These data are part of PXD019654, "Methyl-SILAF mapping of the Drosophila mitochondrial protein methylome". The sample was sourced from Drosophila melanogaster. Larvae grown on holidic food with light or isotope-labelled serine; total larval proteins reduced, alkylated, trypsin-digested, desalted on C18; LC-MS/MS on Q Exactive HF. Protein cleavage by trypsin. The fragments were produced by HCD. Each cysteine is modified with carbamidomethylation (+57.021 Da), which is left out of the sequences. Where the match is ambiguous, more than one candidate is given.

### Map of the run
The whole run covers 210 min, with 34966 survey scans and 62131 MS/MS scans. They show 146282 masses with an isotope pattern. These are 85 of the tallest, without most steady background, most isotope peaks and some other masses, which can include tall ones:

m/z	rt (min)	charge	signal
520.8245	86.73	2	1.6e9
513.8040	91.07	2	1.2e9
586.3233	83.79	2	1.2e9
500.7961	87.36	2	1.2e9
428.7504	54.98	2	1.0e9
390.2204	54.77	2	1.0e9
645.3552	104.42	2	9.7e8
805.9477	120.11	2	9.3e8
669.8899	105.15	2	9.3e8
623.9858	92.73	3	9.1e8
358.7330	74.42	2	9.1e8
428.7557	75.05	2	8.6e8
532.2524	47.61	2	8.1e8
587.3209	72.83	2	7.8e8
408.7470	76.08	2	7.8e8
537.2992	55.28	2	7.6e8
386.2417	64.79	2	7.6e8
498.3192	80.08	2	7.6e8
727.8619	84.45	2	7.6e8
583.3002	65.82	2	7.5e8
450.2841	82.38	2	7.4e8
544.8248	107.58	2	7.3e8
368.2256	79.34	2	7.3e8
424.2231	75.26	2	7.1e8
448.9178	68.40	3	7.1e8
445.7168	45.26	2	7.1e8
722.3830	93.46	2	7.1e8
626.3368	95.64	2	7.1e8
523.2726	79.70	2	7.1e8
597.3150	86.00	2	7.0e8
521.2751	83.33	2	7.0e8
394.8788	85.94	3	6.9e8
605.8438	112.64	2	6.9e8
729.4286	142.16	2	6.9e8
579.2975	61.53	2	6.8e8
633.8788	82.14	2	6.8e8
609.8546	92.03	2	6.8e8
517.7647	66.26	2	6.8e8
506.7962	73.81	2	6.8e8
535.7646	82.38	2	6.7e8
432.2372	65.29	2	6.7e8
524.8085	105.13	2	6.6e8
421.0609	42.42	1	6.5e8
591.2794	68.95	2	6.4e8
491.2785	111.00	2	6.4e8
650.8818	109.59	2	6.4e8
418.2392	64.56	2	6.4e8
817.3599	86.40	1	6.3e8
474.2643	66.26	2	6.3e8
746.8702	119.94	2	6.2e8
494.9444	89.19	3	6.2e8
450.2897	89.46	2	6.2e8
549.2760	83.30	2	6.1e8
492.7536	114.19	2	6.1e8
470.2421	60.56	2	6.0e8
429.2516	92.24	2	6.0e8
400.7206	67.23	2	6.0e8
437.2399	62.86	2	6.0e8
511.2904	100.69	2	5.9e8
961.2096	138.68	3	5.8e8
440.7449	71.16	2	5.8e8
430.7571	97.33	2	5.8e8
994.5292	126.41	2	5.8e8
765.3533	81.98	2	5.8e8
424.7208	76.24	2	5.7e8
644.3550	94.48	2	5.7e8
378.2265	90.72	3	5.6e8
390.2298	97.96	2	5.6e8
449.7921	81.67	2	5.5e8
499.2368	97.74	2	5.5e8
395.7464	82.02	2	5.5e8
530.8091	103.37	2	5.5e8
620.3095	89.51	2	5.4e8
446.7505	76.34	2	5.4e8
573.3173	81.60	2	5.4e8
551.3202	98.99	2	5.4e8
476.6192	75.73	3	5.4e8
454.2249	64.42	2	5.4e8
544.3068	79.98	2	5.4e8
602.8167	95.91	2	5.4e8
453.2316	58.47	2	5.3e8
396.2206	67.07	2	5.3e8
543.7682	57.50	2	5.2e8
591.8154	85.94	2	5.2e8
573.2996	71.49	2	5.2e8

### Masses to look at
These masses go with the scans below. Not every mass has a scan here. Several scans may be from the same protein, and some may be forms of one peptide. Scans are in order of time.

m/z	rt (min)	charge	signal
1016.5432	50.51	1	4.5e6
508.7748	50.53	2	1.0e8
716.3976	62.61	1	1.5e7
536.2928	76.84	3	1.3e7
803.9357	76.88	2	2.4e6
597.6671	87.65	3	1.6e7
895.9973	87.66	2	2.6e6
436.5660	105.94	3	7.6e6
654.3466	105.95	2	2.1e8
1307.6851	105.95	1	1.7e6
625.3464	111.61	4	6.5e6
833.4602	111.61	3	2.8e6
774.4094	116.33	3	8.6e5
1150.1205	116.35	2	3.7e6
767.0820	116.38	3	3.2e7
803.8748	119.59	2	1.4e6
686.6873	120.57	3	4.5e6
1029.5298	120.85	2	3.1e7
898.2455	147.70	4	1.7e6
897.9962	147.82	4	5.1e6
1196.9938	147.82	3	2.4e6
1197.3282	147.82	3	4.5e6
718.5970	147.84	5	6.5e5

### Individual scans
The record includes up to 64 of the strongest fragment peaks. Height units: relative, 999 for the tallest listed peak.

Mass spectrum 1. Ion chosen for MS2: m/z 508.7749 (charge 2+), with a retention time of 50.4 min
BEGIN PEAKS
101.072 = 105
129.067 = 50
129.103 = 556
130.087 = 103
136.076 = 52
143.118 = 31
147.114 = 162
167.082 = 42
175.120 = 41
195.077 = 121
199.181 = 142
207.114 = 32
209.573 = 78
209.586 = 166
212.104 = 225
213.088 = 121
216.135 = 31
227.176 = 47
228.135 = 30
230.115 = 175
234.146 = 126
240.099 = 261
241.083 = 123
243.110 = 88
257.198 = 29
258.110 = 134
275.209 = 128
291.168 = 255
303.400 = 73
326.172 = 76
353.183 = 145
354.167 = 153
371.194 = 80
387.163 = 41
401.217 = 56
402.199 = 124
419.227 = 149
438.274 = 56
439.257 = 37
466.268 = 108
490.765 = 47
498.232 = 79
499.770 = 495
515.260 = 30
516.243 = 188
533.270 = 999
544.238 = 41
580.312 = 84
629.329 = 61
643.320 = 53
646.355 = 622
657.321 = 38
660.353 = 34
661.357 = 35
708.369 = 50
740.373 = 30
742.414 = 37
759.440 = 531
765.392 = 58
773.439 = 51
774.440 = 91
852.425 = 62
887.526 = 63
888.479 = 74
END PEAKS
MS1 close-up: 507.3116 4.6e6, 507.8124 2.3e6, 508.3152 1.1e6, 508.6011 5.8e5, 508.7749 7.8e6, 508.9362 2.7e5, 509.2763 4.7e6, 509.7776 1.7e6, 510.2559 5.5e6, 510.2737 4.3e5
Top candidate: QELINQGSK - 99%
Peak labels:
y1	147.114
y2	234.146
y3	291.168
y4	419.227
y5	533.270
y6	646.355
y7	759.440
y8	888.479
b2	258.110
b3	371.194
y1-H2O	129.103
y1-NH3	130.087
y2-H2O	216.135
y4-H2O	401.217
y4-NH3	402.199
y5-H2O	515.260
y5-NH3	516.243
y6-NH3	629.329
y7-NH3	742.414
b2-H2O	240.099
b2-NH3	241.083
b3-H2O	353.183
b3-NH3	354.167
b4-H2O	466.268
b5-H2O	580.312
b6-H2O	708.369
b7-H2O	765.392
b8-H2O	852.425
a1	101.072
a2	230.115
parent-H2O++	499.770
internal LI-CO	199.181
internal LI	227.176
internal IN	228.135
internal NQ	243.110
internal NQGS	387.163

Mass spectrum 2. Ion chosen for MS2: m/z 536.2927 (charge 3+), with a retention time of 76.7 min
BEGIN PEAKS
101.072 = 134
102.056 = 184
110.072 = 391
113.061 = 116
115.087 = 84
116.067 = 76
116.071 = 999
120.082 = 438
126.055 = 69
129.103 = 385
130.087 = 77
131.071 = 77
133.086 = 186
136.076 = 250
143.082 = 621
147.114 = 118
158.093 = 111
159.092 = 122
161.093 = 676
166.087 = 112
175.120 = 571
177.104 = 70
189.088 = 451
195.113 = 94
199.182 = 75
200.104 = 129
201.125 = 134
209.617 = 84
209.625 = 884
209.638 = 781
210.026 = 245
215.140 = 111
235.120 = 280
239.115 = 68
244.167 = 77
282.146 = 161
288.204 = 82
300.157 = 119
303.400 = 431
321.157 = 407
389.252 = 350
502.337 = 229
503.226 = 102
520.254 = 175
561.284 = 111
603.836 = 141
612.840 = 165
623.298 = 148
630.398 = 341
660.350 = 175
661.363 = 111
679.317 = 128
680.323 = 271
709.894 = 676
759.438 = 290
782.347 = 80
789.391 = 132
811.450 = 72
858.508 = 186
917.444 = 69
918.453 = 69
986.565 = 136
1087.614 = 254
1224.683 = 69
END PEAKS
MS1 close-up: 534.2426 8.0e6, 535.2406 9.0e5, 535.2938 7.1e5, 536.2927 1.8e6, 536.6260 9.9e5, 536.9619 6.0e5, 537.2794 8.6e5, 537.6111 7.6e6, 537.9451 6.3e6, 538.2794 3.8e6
Top candidate: STPPHTQVEQITLR - 99%
Peak labels:
y1	175.120
y2	288.204
y3	389.252
y4	502.337
y5	630.398
y6	759.438
y7	858.508
y8	986.565
y9	1087.614
y10	1224.683
y10++	612.840
y11++	661.363
y12++	709.894
b2	189.088
b5	520.254
y1-NH3	158.093
y10-H2O++	603.836
a2	161.093
internal PPHTQ	561.284
internal PPHTQV	660.350
imm(Q)	101.072
imm(E)	102.056
imm(H)	110.072

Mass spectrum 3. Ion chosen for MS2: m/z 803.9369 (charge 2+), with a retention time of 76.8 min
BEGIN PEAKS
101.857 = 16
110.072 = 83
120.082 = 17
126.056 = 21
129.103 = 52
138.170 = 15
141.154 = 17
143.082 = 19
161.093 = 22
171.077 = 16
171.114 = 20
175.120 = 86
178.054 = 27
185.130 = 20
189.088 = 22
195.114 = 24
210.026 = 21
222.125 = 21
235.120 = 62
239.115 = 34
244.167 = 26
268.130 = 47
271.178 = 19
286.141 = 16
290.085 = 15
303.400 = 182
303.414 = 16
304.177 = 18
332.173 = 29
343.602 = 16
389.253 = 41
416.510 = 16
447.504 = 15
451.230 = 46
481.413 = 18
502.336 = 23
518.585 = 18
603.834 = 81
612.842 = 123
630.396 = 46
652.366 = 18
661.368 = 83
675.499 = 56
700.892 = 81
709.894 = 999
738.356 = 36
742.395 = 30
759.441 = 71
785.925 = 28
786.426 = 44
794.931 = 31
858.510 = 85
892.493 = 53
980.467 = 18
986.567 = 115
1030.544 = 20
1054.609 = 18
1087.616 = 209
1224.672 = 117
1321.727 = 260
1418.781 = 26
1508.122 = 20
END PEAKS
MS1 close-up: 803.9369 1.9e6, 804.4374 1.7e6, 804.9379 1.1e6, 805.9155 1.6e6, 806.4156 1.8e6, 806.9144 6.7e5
Same neutral mass as scan 2, in a different charge state and at about the same time. Recurring here: scan 2's y6, y7, y8, y9, y10, y10++, y11++ and y12++.
Top candidate: STPPHTQVEQITLR - 99%
Peak labels:
y1	175.120
y3	389.253
y4	502.336
y5	630.396
y6	759.441
y7	858.510
y8	986.567
y9	1087.616
y10	1224.672
y10++	612.842
y11	1321.727
y11++	661.368
y12	1418.781
y12++	709.894
b2	189.088
b3	286.141
y2-NH3	271.178
y10-H2O++	603.834
y11-H2O++	652.366
y12-H2O++	700.892
b2-H2O	171.077
b3-H2O	268.130
a2	161.093
parent-H2O++	794.931
internal PP	195.114
internal PH	235.120
internal HT	239.115
internal PPH	332.173
imm(H)	110.072

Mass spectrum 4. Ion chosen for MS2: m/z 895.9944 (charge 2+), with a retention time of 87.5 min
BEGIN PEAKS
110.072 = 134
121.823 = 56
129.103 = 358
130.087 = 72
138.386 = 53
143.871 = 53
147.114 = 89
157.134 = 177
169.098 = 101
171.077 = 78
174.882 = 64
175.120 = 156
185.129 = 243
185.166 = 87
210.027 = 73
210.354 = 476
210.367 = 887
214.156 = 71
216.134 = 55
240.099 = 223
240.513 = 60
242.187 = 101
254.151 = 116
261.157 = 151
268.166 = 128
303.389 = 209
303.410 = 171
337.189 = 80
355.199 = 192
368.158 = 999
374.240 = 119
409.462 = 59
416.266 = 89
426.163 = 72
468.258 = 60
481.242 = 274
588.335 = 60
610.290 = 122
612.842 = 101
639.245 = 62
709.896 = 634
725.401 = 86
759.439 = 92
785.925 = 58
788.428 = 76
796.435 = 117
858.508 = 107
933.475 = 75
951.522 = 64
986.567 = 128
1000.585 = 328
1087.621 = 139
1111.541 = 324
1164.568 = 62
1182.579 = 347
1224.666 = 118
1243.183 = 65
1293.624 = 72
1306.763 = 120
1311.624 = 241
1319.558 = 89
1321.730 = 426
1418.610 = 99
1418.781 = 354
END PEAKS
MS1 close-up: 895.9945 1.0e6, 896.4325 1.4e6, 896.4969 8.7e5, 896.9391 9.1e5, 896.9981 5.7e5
Against scan 3, this peptide measures about 184.12 Da heavier. Shared peaks include scan 3's y7, y8, y9, y10, y10++, y11, y12 and y12++.
Top candidate: ALSTPPHTQVEQITLR - 99%
Peak labels:
y1	175.120
y6	759.439
y7	858.508
y8	986.567
y9	1087.621
y10	1224.666
y10++	612.842
y11	1321.730
y12	1418.781
y12++	709.896
b2	185.129
b9	933.475
b3-H2O	254.151
b4-H2O	355.199
a2	157.134
imm(H)	110.072

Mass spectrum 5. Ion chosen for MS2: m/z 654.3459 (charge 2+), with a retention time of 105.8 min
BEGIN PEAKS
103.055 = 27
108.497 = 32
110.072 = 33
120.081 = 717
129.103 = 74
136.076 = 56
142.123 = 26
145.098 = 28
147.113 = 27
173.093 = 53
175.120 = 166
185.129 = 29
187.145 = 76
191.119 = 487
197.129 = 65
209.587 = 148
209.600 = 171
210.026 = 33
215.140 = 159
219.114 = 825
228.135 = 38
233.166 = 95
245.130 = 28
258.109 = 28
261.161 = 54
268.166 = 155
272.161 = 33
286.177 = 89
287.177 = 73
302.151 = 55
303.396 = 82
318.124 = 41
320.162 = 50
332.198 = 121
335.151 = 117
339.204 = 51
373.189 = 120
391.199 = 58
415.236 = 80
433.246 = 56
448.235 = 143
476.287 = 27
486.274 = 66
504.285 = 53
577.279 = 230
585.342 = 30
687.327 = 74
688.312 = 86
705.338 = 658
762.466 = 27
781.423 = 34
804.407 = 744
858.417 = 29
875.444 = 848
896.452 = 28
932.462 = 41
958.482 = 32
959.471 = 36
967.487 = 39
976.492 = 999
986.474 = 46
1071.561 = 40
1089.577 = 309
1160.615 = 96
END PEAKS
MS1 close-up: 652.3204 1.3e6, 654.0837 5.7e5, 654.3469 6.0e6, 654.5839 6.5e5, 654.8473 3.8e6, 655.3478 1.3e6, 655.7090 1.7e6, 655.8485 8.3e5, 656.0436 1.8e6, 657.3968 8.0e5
Top candidate: FALTAVQEICR - 99%
Peak labels:
y1	175.120
y2	335.151
y3	448.235
y4	577.279
y5	705.338
y6	804.407
y7	875.444
y8	976.492
y9	1089.577
y10	1160.615
b2	219.114
b3	332.198
b4	433.246
b5	504.285
y2-NH3	318.124
y5-H2O	687.327
y5-NH3	688.312
y7-NH3	858.417
y8-H2O	958.482
y8-NH3	959.471
y9-H2O	1071.561
b4-H2O	415.236
b5-H2O	486.274
b6-H2O	585.342
a2	191.119
a5	476.287
internal TA-CO	145.098
internal TA	173.093
internal AL	185.129
internal LT-CO	187.145
internal LT-H2O	197.129
internal LT	215.140
internal VQ	228.135
internal QE	258.109
internal ALT-H2O	268.166
internal TAV	272.161
internal ALT	286.177
imm(F)	120.081

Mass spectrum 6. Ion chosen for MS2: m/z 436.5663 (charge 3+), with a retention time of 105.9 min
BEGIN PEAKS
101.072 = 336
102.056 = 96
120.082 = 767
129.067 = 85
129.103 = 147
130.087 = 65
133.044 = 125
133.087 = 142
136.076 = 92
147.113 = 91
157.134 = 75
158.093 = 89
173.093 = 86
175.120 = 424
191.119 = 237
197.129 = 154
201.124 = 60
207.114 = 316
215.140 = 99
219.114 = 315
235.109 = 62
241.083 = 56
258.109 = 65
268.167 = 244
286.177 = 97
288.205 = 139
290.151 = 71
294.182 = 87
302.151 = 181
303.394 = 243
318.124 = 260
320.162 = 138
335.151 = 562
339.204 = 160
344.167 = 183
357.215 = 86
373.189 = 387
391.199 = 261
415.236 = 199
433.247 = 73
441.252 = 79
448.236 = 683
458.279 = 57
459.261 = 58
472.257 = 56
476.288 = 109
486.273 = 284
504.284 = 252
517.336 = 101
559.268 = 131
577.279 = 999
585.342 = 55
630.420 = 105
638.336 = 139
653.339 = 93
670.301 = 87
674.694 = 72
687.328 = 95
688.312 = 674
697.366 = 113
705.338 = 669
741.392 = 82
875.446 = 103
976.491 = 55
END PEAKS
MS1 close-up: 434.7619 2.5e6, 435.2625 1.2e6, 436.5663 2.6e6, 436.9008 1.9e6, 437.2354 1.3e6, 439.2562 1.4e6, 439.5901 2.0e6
Same neutral mass as scan 5, at another charge and at about the same time. Shared peaks include that scan's b5, y1, y2, y3, y4, y5, y7 and y8.
Top candidate: FALTAVQEICR - 99%
Peak labels:
y1	175.120
y2	335.151
y3	448.236
y4	577.279
y5	705.338
y7	875.446
y8	976.491
b2	219.114
b4	433.247
b5	504.284
y1-NH3	158.093
y2-NH3	318.124
y4-H2O	559.268
y5-H2O	687.328
y5-NH3	688.312
y5-H2O++	344.167
b4-H2O	415.236
b5-H2O	486.273
b6-H2O	585.342
a2	191.119
a5	476.288
internal TA	173.093
internal LT-H2O	197.129
internal LT	215.140
internal QE	258.109
internal ALT-H2O	268.167
internal ALT	286.177
internal ALTA	357.215
imm(Q)	101.072
imm(E)	102.056
imm(F)	120.082
imm(C(cam))	133.044

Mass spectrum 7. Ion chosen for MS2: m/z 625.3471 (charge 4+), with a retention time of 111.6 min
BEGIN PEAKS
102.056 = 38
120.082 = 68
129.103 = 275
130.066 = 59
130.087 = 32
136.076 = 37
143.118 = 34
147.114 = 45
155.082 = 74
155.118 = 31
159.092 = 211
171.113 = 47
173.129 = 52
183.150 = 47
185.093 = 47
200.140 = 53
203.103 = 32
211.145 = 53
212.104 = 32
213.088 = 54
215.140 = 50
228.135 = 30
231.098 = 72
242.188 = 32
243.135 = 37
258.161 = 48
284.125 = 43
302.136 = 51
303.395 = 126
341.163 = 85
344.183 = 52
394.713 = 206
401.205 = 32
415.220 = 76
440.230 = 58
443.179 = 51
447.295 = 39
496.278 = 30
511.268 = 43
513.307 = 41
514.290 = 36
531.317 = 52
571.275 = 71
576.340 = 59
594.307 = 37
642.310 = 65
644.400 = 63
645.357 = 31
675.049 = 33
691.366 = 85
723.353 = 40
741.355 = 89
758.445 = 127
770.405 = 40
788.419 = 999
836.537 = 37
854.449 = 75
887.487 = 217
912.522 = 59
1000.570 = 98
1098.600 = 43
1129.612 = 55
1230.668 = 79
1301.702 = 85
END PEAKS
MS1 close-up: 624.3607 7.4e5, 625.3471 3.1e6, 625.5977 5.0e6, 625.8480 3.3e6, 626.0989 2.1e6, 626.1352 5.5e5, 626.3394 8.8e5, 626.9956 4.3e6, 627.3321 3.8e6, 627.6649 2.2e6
Top candidate: IKTTSINPGWVATEIVPDETKAK - 99%
Peak labels:
y1	147.114
y4	447.295
y5	576.340
y6	691.366
y7	788.419
y7++	394.713
y8	887.487
y9	1000.570
y10	1129.612
y11	1230.668
y12	1301.702
b2	242.188
b5	531.317
b6	644.400
b7	758.445
b9	912.522
b10	1098.600
y1-H2O	129.103
y1-NH3	130.087
y2-H2O	200.140
y7-H2O	770.405
b5-H2O	513.307
b5-NH3	514.290
internal VA-CO	143.118
internal PG	155.082
internal VA	171.113
internal PD-CO	185.093
internal TT	203.103
internal NP	212.104
internal PD	213.088
internal EI-CO	215.140
internal IN	228.135
internal TE	231.098
internal EI	243.135
internal ATE-H2O	284.125
internal ATE	302.136
internal PGW	341.163
internal TEI	344.183
internal VATE	401.205
internal ATEI	415.220
internal PGWV	440.230
internal PDET	443.179
internal PGWVA	511.268
internal PDETK	571.275
internal PDETKA	642.310
imm(E)	102.056
imm(W)	159.092

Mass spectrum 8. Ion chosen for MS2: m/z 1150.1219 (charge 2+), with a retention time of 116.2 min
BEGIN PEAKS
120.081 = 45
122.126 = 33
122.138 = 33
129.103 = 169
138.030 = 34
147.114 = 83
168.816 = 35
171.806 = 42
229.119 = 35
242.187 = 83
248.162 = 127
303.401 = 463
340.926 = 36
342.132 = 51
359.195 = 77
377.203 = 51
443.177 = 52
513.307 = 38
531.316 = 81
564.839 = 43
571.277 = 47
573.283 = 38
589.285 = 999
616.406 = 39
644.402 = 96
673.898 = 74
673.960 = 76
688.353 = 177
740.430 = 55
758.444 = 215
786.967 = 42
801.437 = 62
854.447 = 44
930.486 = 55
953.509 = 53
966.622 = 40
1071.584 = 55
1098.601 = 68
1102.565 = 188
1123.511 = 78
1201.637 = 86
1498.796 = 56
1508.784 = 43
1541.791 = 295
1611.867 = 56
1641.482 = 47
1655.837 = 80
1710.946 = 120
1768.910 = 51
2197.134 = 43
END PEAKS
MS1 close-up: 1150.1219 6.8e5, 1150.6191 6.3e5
Relative to scan 7, this peptide measures about 199.13 Da lighter. The peaks in common include that scan's b2, b5, b6, b7, b10 and y1. Shifted by that mass: scan 7's y4 to 248.162 (y2 here), y5 to 377.203 (y3 here), y7 to 589.285 (y5 here), y8 to 688.353 (y6 here), y9 to 801.437 (y7 here).
Top candidate: IKTTSINPGWVATEIVPDETK - 99%
Peak labels:
y1	147.114
y2	248.162
y3	377.203
y5	589.285
y6	688.353
y7	801.437
y8	930.486
y10	1102.565
y11	1201.637
y14	1541.791
y15	1655.837
y16	1768.910
b2	242.187
b5	531.316
b6	644.402
b7	758.444
b10	1098.601
b14	1498.796
b15	1611.867
b16	1710.946
y1-H2O	129.103
y3-H2O	359.195
y5-H2O	571.277
b5-H2O	513.307
b7-H2O	740.430
b18-NH3++	953.509
a6	616.406
internal PDE	342.132
internal PDET	443.177

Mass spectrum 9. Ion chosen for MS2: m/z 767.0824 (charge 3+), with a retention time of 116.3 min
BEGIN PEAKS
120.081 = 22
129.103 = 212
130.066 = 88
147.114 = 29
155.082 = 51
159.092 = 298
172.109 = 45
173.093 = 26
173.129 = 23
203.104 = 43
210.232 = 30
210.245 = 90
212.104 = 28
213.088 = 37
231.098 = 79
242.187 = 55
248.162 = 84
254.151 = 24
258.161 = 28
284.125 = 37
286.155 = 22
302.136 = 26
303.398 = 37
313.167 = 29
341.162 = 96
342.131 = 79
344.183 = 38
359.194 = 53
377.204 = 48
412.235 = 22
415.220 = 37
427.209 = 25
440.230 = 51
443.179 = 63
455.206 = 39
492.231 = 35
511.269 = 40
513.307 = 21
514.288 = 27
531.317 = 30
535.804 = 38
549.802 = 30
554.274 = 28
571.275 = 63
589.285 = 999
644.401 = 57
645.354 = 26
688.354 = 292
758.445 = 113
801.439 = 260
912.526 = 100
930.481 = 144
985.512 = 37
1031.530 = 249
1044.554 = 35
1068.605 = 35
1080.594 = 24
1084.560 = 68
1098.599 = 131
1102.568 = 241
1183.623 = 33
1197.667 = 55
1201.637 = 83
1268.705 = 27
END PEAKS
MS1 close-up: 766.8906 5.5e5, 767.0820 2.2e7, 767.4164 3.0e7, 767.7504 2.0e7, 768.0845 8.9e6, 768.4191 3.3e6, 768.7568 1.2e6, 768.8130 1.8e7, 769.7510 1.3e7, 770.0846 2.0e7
The same neutral mass as scan 8, in a different charge state and at about the same time. Recurring here: that scan's y2, y3, y5, y6, y7, y8, y10 and y11.
Top candidate: IKTTSINPGWVATEIVPDETK - 99%
Peak labels:
y1	147.114
y2	248.162
y3	377.204
y4	492.231
y5	589.285
y6	688.354
y7	801.439
y8	930.481
y9	1031.530
y10	1102.568
y11	1201.637
b2	242.187
b5	531.317
b6	644.401
b7	758.445
b9	912.526
b10	1098.599
b10++	549.802
b11	1197.667
b12	1268.705
y1-H2O	129.103
y3-H2O	359.194
y5-H2O	571.275
y10-H2O	1084.560
y11-H2O	1183.623
b5-H2O	513.307
b5-NH3	514.288
b10-H2O	1080.594
internal PG	155.082
internal AT	173.093
internal TT	203.104
internal NP	212.104
internal PD	213.088
internal TE	231.098
internal WV-CO	258.161
internal ATE-H2O	284.125
internal WV	286.155
internal ATE	302.136
internal PGW	341.162
internal PDE	342.131
internal TEI	344.183
internal ATEI	415.220
internal PGWV	440.230
internal PDET	443.179
internal NPGW	455.206
internal PGWVA	511.269
imm(W)	159.092

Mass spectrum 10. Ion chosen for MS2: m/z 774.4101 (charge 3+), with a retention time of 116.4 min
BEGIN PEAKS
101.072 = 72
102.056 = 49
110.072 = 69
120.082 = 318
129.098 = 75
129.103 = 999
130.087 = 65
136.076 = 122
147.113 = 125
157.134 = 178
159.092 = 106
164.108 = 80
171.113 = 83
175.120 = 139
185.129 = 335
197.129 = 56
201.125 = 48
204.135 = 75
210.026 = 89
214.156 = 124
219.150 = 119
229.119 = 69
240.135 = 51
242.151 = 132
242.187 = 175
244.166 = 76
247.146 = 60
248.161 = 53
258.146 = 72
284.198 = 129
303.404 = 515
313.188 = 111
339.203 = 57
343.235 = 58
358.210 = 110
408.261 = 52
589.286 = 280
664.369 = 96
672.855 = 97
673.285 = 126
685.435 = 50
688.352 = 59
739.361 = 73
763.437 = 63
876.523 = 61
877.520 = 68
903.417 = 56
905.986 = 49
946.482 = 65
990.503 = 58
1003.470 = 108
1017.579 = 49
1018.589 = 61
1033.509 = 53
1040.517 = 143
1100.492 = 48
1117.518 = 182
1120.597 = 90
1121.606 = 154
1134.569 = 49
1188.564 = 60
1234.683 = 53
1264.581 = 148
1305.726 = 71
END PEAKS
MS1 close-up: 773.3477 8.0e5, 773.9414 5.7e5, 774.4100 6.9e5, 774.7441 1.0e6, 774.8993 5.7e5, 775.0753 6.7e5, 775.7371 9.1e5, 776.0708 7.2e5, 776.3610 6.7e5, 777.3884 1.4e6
Top candidate: IKTTSINPGWVATEIVPDETK, carrying a sodium ion in place of a proton (+21.982 Da) at an undetermined site - 40%
Peak labels:
y1	147.113
y2	248.161
y5	589.286
y6	688.352
y19++	1040.517
b2	242.187
b3	343.235
y1-H2O	129.103
y1-NH3	130.087
imm(E)	102.056
imm(W)	159.092

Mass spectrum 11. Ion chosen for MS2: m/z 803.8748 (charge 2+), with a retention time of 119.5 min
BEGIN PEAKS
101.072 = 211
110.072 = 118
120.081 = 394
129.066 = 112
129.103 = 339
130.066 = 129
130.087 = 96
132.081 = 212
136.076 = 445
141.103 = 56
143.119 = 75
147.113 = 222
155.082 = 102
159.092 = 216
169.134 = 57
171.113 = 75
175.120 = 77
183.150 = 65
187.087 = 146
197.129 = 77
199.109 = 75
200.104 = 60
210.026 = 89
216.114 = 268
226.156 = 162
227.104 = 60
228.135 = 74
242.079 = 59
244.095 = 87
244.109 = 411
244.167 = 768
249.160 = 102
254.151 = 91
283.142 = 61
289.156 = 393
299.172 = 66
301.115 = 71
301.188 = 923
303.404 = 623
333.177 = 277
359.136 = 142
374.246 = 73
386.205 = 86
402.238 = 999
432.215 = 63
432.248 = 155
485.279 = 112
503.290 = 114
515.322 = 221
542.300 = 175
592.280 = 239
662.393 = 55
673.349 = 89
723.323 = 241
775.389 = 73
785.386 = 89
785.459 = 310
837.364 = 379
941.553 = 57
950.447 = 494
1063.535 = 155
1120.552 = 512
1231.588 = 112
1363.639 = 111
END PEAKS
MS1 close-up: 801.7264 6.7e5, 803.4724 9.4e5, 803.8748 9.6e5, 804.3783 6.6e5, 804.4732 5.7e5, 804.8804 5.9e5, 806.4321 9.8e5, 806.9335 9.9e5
Top candidate: GWDQGLLNMCVGEK - 99%
Peak labels:
y1	147.113
y3	333.177
y4	432.248
y5	592.280
y6	723.323
y7	837.364
y8	950.447
y9	1063.535
y10	1120.552
y12	1363.639
b2	244.109
b3	359.136
y1-H2O	129.103
y1-NH3	130.087
y11-NH3	1231.588
a2	216.114
internal QGL	299.172
internal DQG	301.115
imm(Q)	101.072
imm(W)	159.092

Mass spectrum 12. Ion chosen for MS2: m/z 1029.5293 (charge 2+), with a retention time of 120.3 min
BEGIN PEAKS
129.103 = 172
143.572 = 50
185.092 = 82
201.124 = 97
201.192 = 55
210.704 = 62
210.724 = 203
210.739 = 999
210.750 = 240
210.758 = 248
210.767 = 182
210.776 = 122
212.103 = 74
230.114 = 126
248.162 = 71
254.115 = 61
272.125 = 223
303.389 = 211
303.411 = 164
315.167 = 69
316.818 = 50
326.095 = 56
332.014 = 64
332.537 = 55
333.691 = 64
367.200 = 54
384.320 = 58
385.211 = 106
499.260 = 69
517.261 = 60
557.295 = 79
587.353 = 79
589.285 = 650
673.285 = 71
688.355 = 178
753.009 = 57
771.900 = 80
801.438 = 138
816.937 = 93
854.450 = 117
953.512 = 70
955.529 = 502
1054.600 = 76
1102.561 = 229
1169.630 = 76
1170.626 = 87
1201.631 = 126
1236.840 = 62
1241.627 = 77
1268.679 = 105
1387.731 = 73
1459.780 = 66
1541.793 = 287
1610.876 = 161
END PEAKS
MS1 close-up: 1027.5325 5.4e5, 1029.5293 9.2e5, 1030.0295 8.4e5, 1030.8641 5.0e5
Compared with scan 9, the neutral mass is about 241.18 Da lighter. Recurring here: that scan's y2, y5, y6, y7, y10 and y11. Shifted by that mass: that scan's b7 to 517.261 (b5 here).
Top candidate: TTSINPGWVATEIVPDETK - 90%
Peak labels:
y2	248.162
y5	589.285
y6	688.355
y7	801.438
y10	1102.561
y11	1201.631
y14	1541.793
b5	517.261
y1-H2O	129.103
b2-H2O	185.092
b3-H2O	272.125
b4-H2O	385.211
internal SIN	315.167

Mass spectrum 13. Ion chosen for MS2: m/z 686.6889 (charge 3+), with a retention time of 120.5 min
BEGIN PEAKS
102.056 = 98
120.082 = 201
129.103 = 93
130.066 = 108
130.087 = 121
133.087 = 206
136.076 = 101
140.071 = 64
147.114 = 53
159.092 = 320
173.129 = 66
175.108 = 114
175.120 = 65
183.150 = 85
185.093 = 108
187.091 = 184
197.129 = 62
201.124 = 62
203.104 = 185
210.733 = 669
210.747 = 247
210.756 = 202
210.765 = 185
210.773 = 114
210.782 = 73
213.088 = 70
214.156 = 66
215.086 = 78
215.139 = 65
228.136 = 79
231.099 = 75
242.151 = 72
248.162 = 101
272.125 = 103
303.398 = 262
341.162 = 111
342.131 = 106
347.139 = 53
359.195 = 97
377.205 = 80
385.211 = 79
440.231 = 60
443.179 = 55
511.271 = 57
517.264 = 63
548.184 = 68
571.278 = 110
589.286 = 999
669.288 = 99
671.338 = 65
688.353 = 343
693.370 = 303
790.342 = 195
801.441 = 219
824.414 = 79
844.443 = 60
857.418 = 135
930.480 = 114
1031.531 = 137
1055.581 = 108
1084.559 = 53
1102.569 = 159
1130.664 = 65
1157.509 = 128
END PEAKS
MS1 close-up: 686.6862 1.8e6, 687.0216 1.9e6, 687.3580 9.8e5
The same neutral mass as scan 12, at another charge and at about the same time. The peaks in common include that scan's b5, y2, y5, y6, y7 and y10.
Top candidate: TTSINPGWVATEIVPDETK - 99%
Peak labels:
y1	147.114
y2	248.162
y3	377.205
y5	589.286
y6	688.353
y7	801.441
y8	930.480
y9	1031.531
y10	1102.569
b2	203.104
b5	517.264
b7	671.338
b8	857.418
y1-H2O	129.103
y1-NH3	130.087
y3-H2O	359.195
y5-H2O	571.278
y10-H2O	1084.559
b2-H2O	185.093
b3-H2O	272.125
b4-H2O	385.211
a2	175.108
internal SI-CO	173.129
internal VP	197.129
internal SI	201.124
internal PD	213.088
internal IN	228.136
internal TE	231.099
internal PGW	341.162
internal PDE	342.131
internal PGWV	440.231
internal PDET	443.179
internal PGWVA	511.271
imm(E)	102.056
imm(W)	159.092

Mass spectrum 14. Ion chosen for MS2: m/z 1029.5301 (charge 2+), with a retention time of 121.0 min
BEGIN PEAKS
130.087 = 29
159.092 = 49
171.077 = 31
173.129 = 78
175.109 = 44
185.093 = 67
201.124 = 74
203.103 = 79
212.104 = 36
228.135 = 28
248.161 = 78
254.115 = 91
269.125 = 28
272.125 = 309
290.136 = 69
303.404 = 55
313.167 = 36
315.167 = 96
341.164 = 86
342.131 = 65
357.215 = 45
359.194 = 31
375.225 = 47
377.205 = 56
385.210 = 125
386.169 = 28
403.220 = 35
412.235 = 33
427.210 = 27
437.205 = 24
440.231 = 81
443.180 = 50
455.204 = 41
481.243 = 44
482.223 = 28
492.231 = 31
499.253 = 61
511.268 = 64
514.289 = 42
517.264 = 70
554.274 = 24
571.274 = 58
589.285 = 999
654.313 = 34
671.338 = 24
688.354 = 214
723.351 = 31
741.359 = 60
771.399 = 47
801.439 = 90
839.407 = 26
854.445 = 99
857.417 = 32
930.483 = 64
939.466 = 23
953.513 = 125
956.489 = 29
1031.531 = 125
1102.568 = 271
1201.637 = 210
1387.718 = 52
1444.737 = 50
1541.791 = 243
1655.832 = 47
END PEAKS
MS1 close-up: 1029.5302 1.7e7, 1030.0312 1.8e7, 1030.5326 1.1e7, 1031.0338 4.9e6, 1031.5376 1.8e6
The same neutral mass as scan 13, at another charge. Shared peaks include that scan's y2, y3, y5, y6, y7, y8, y9 and y10.
Top candidate: TTSINPGWVATEIVPDETK - 99%
Peak labels:
y2	248.161
y3	377.205
y4	492.231
y5	589.285
y6	688.354
y7	801.439
y8	930.483
y9	1031.531
y10	1102.568
y11	1201.637
y12	1387.718
y13	1444.737
y14	1541.791
y14++	771.399
y15	1655.832
b2	203.103
b3	290.136
b4	403.220
b5	517.264
b7	671.338
b8	857.417
b9	956.489
y1-NH3	130.087
y3-H2O	359.194
y5-H2O	571.274
b2-H2O	185.093
b3-H2O	272.125
b4-H2O	385.210
b5-H2O	499.253
b7-NH3	654.313
b8-H2O	839.407
b9-NH3	939.466
a2	175.109
a4	375.225
internal SI-CO	173.129
internal SI	201.124
internal NP	212.104
internal IN	228.135
internal NPG	269.125
internal SIN	315.167
internal PGW	341.164
internal PDE	342.131
internal PGWV	440.231
internal PDET	443.180
internal NPGW	455.204
internal PGWVA	511.268
imm(W)	159.092

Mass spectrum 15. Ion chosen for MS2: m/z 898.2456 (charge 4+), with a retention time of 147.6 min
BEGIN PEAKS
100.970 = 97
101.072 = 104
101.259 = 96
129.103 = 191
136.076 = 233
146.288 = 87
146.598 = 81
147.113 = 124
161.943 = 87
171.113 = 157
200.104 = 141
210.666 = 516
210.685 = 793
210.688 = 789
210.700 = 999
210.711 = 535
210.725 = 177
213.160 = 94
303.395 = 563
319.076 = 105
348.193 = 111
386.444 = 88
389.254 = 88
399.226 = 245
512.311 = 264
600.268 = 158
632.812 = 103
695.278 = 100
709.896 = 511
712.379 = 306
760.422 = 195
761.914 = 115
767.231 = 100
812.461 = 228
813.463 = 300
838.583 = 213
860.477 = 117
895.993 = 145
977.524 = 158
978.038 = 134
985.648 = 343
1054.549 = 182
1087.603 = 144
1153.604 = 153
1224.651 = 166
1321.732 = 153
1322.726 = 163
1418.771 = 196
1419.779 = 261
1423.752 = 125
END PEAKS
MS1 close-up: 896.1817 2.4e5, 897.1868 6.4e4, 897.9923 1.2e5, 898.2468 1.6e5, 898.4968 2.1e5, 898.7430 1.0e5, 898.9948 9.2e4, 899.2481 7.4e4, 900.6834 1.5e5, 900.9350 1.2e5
Top candidate: LGEVILQADDVAQAVLYALSTPPHTQVEQITLR isolated at M+1 - 90%
Peak labels:
y3	389.254
y9	1087.603
y11	1321.732
y12	1418.771
y12++	709.896
y13++	760.422
y15++	860.477
y16++	895.993
y17++	977.524
b2	171.113
b4	399.226
b5	512.311
b10	1054.549
b11	1153.604
b12	1224.651
b14	1423.752
internal LYA	348.193
imm(Q)	101.072
imm(Y)	136.076
y11 M+1	1322.726
y12 M+1	1419.779

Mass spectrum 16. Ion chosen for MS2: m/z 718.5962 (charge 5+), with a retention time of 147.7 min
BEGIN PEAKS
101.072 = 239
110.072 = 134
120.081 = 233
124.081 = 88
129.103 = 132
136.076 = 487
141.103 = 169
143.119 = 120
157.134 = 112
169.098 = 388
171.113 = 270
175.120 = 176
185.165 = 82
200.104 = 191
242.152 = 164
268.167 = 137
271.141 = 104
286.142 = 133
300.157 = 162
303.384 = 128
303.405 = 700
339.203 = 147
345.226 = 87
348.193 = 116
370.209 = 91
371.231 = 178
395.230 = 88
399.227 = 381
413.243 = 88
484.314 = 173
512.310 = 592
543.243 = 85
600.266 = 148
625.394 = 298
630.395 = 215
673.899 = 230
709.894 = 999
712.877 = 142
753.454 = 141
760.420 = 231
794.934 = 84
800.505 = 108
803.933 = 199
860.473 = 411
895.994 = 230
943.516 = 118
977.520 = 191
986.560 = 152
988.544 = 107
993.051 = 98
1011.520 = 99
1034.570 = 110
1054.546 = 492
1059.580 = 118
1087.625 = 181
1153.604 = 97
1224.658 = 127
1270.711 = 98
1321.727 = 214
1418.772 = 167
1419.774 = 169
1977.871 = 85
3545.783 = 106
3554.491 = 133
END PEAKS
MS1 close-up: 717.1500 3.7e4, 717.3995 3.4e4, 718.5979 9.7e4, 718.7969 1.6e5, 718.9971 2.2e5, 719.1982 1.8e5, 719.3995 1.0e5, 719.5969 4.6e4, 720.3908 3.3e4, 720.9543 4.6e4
Relative to scan 4, the neutral mass is about 1797.97 Da heavier. Recurring here: scan 4's y1, y8, y9, y11, y12 and y12++.
Top candidate: LGEVILQADDVAQAVLYALSTPPHTQVEQITLR - 99%
Peak labels:
y1	175.120
y5	630.395
y8	986.560
y9	1087.625
y11	1321.727
y12	1418.772
y12++	709.894
y13++	760.420
y14++	803.933
y15++	860.473
y16++	895.994
y17++	977.520
b2	171.113
b3	300.157
b4	399.227
b5	512.310
b6	625.394
b7	753.454
b10	1054.546
b11	1153.604
b12	1224.658
y14-H2O++	794.934
a2	143.119
a4	371.231
a5	484.314
internal QA	200.104
internal LQ	242.152
internal AQA	271.141
internal GEV	286.142
internal LYA	348.193
internal VAQA	370.209
imm(Q)	101.072
imm(H)	110.072
imm(Y)	136.076
y12 M+1	1419.774

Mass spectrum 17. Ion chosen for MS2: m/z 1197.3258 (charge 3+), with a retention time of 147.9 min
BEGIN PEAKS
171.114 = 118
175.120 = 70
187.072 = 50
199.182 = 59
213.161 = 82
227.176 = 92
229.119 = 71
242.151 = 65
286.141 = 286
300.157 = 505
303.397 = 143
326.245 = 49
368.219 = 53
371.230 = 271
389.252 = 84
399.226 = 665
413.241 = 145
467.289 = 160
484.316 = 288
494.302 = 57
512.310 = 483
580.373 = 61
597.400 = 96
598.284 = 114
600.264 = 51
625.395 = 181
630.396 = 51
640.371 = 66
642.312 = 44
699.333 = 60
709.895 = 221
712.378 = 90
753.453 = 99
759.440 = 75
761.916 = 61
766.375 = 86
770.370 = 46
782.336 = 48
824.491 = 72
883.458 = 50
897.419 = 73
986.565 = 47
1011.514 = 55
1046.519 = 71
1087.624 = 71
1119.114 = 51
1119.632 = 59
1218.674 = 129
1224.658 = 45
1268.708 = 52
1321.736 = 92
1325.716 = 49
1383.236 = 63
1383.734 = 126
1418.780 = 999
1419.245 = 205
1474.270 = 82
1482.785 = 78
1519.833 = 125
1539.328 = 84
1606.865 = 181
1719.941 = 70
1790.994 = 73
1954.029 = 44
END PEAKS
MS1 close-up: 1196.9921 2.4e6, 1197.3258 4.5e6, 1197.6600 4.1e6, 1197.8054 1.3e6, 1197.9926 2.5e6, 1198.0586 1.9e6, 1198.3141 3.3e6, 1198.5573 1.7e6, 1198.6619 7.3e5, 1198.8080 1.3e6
Top candidate: LGEVILQADDVAQAVLYALSTPPHTQVEQITLR isolated at M+1 - 99%
Peak labels:
y1	175.120
y3	389.252
y5	630.396
y6	759.440
y8	986.565
y9	1087.624
y11	1321.736
y12	1418.780
y12++	709.895
y13	1519.833
y14	1606.865
y15	1719.941
y16	1790.994
y17	1954.029
y20++	1119.114
y22++	1218.674
y24++	1325.716
y25++	1383.236
y27++	1482.785
y28++	1539.328
b2	171.114
b3	300.157
b4	399.226
b5	512.310
b6	625.395
b7	753.453
b8	824.491
b12	1224.658
y27-NH3++	1474.270
b5-H2O	494.302
a4	371.230
a5	484.316
a6	597.400
internal GE	187.072
internal IL-CO	199.182
internal VI	213.161
internal IL	227.176
internal EV	229.119
internal LQ	242.151
internal GEV	286.141
internal VIL	326.245
y25++ M+1	1383.734

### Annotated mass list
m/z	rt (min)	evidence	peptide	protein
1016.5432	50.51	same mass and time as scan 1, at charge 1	QELINQGSK	FI06485p (Q8IRN0)
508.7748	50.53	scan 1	QELINQGSK	FI06485p (Q8IRN0)
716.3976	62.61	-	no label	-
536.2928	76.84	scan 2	STPPHTQVEQITLR	FI06485p (Q8IRN0)
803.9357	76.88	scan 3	STPPHTQVEQITLR	FI06485p (Q8IRN0)
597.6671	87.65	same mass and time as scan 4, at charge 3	ALSTPPHTQVEQITLR	FI06485p (Q8IRN0)
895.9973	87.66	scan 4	ALSTPPHTQVEQITLR	FI06485p (Q8IRN0)
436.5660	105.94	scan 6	FALTAVQEICR	FI06485p (Q8IRN0)
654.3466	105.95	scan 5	FALTAVQEICR	FI06485p (Q8IRN0)
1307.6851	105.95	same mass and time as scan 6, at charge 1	FALTAVQEICR	FI06485p (Q8IRN0)
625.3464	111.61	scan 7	IKTTSINPGWVATEIVPDETKAK	FI06485p (Q8IRN0)
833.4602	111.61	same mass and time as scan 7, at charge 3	IKTTSINPGWVATEIVPDETKAK	FI06485p (Q8IRN0)
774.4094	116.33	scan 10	IKTTSINPGWVATEIVPDETK, carrying a sodium ion in place of a proton (+21.982 Da) at an undetermined site (only a guess)	FI06485p (Q8IRN0), if the peptide is right
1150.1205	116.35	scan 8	IKTTSINPGWVATEIVPDETK	FI06485p (Q8IRN0)
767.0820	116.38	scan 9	IKTTSINPGWVATEIVPDETK	FI06485p (Q8IRN0)
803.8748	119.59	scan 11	GWDQGLLNMCVGEK	Fkbp14
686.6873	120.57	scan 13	TTSINPGWVATEIVPDETK	FI06485p (Q8IRN0)
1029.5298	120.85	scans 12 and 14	TTSINPGWVATEIVPDETK	FI06485p (Q8IRN0)
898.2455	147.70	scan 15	LGEVILQADDVAQAVLYALSTPPHTQVEQITLR isolated at M+1	FI06485p (Q8IRN0)
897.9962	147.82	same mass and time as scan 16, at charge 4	LGEVILQADDVAQAVLYALSTPPHTQVEQITLR	FI06485p (Q8IRN0)
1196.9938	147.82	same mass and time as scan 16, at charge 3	LGEVILQADDVAQAVLYALSTPPHTQVEQITLR	FI06485p (Q8IRN0)
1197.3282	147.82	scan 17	LGEVILQADDVAQAVLYALSTPPHTQVEQITLR isolated at M+1	FI06485p (Q8IRN0)
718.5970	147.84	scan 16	LGEVILQADDVAQAVLYALSTPPHTQVEQITLR	FI06485p (Q8IRN0)

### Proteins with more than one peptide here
- Scans 1, 2, 3, 4, 5, 6, 7, 8, 9, 12, 13, 14, 15, 16 and 17: 8 peptides of FI06485p (CG7090, Q8IRN0). These scans cover residues 168-243 of its 249 residues. Scan 10 may belong here too.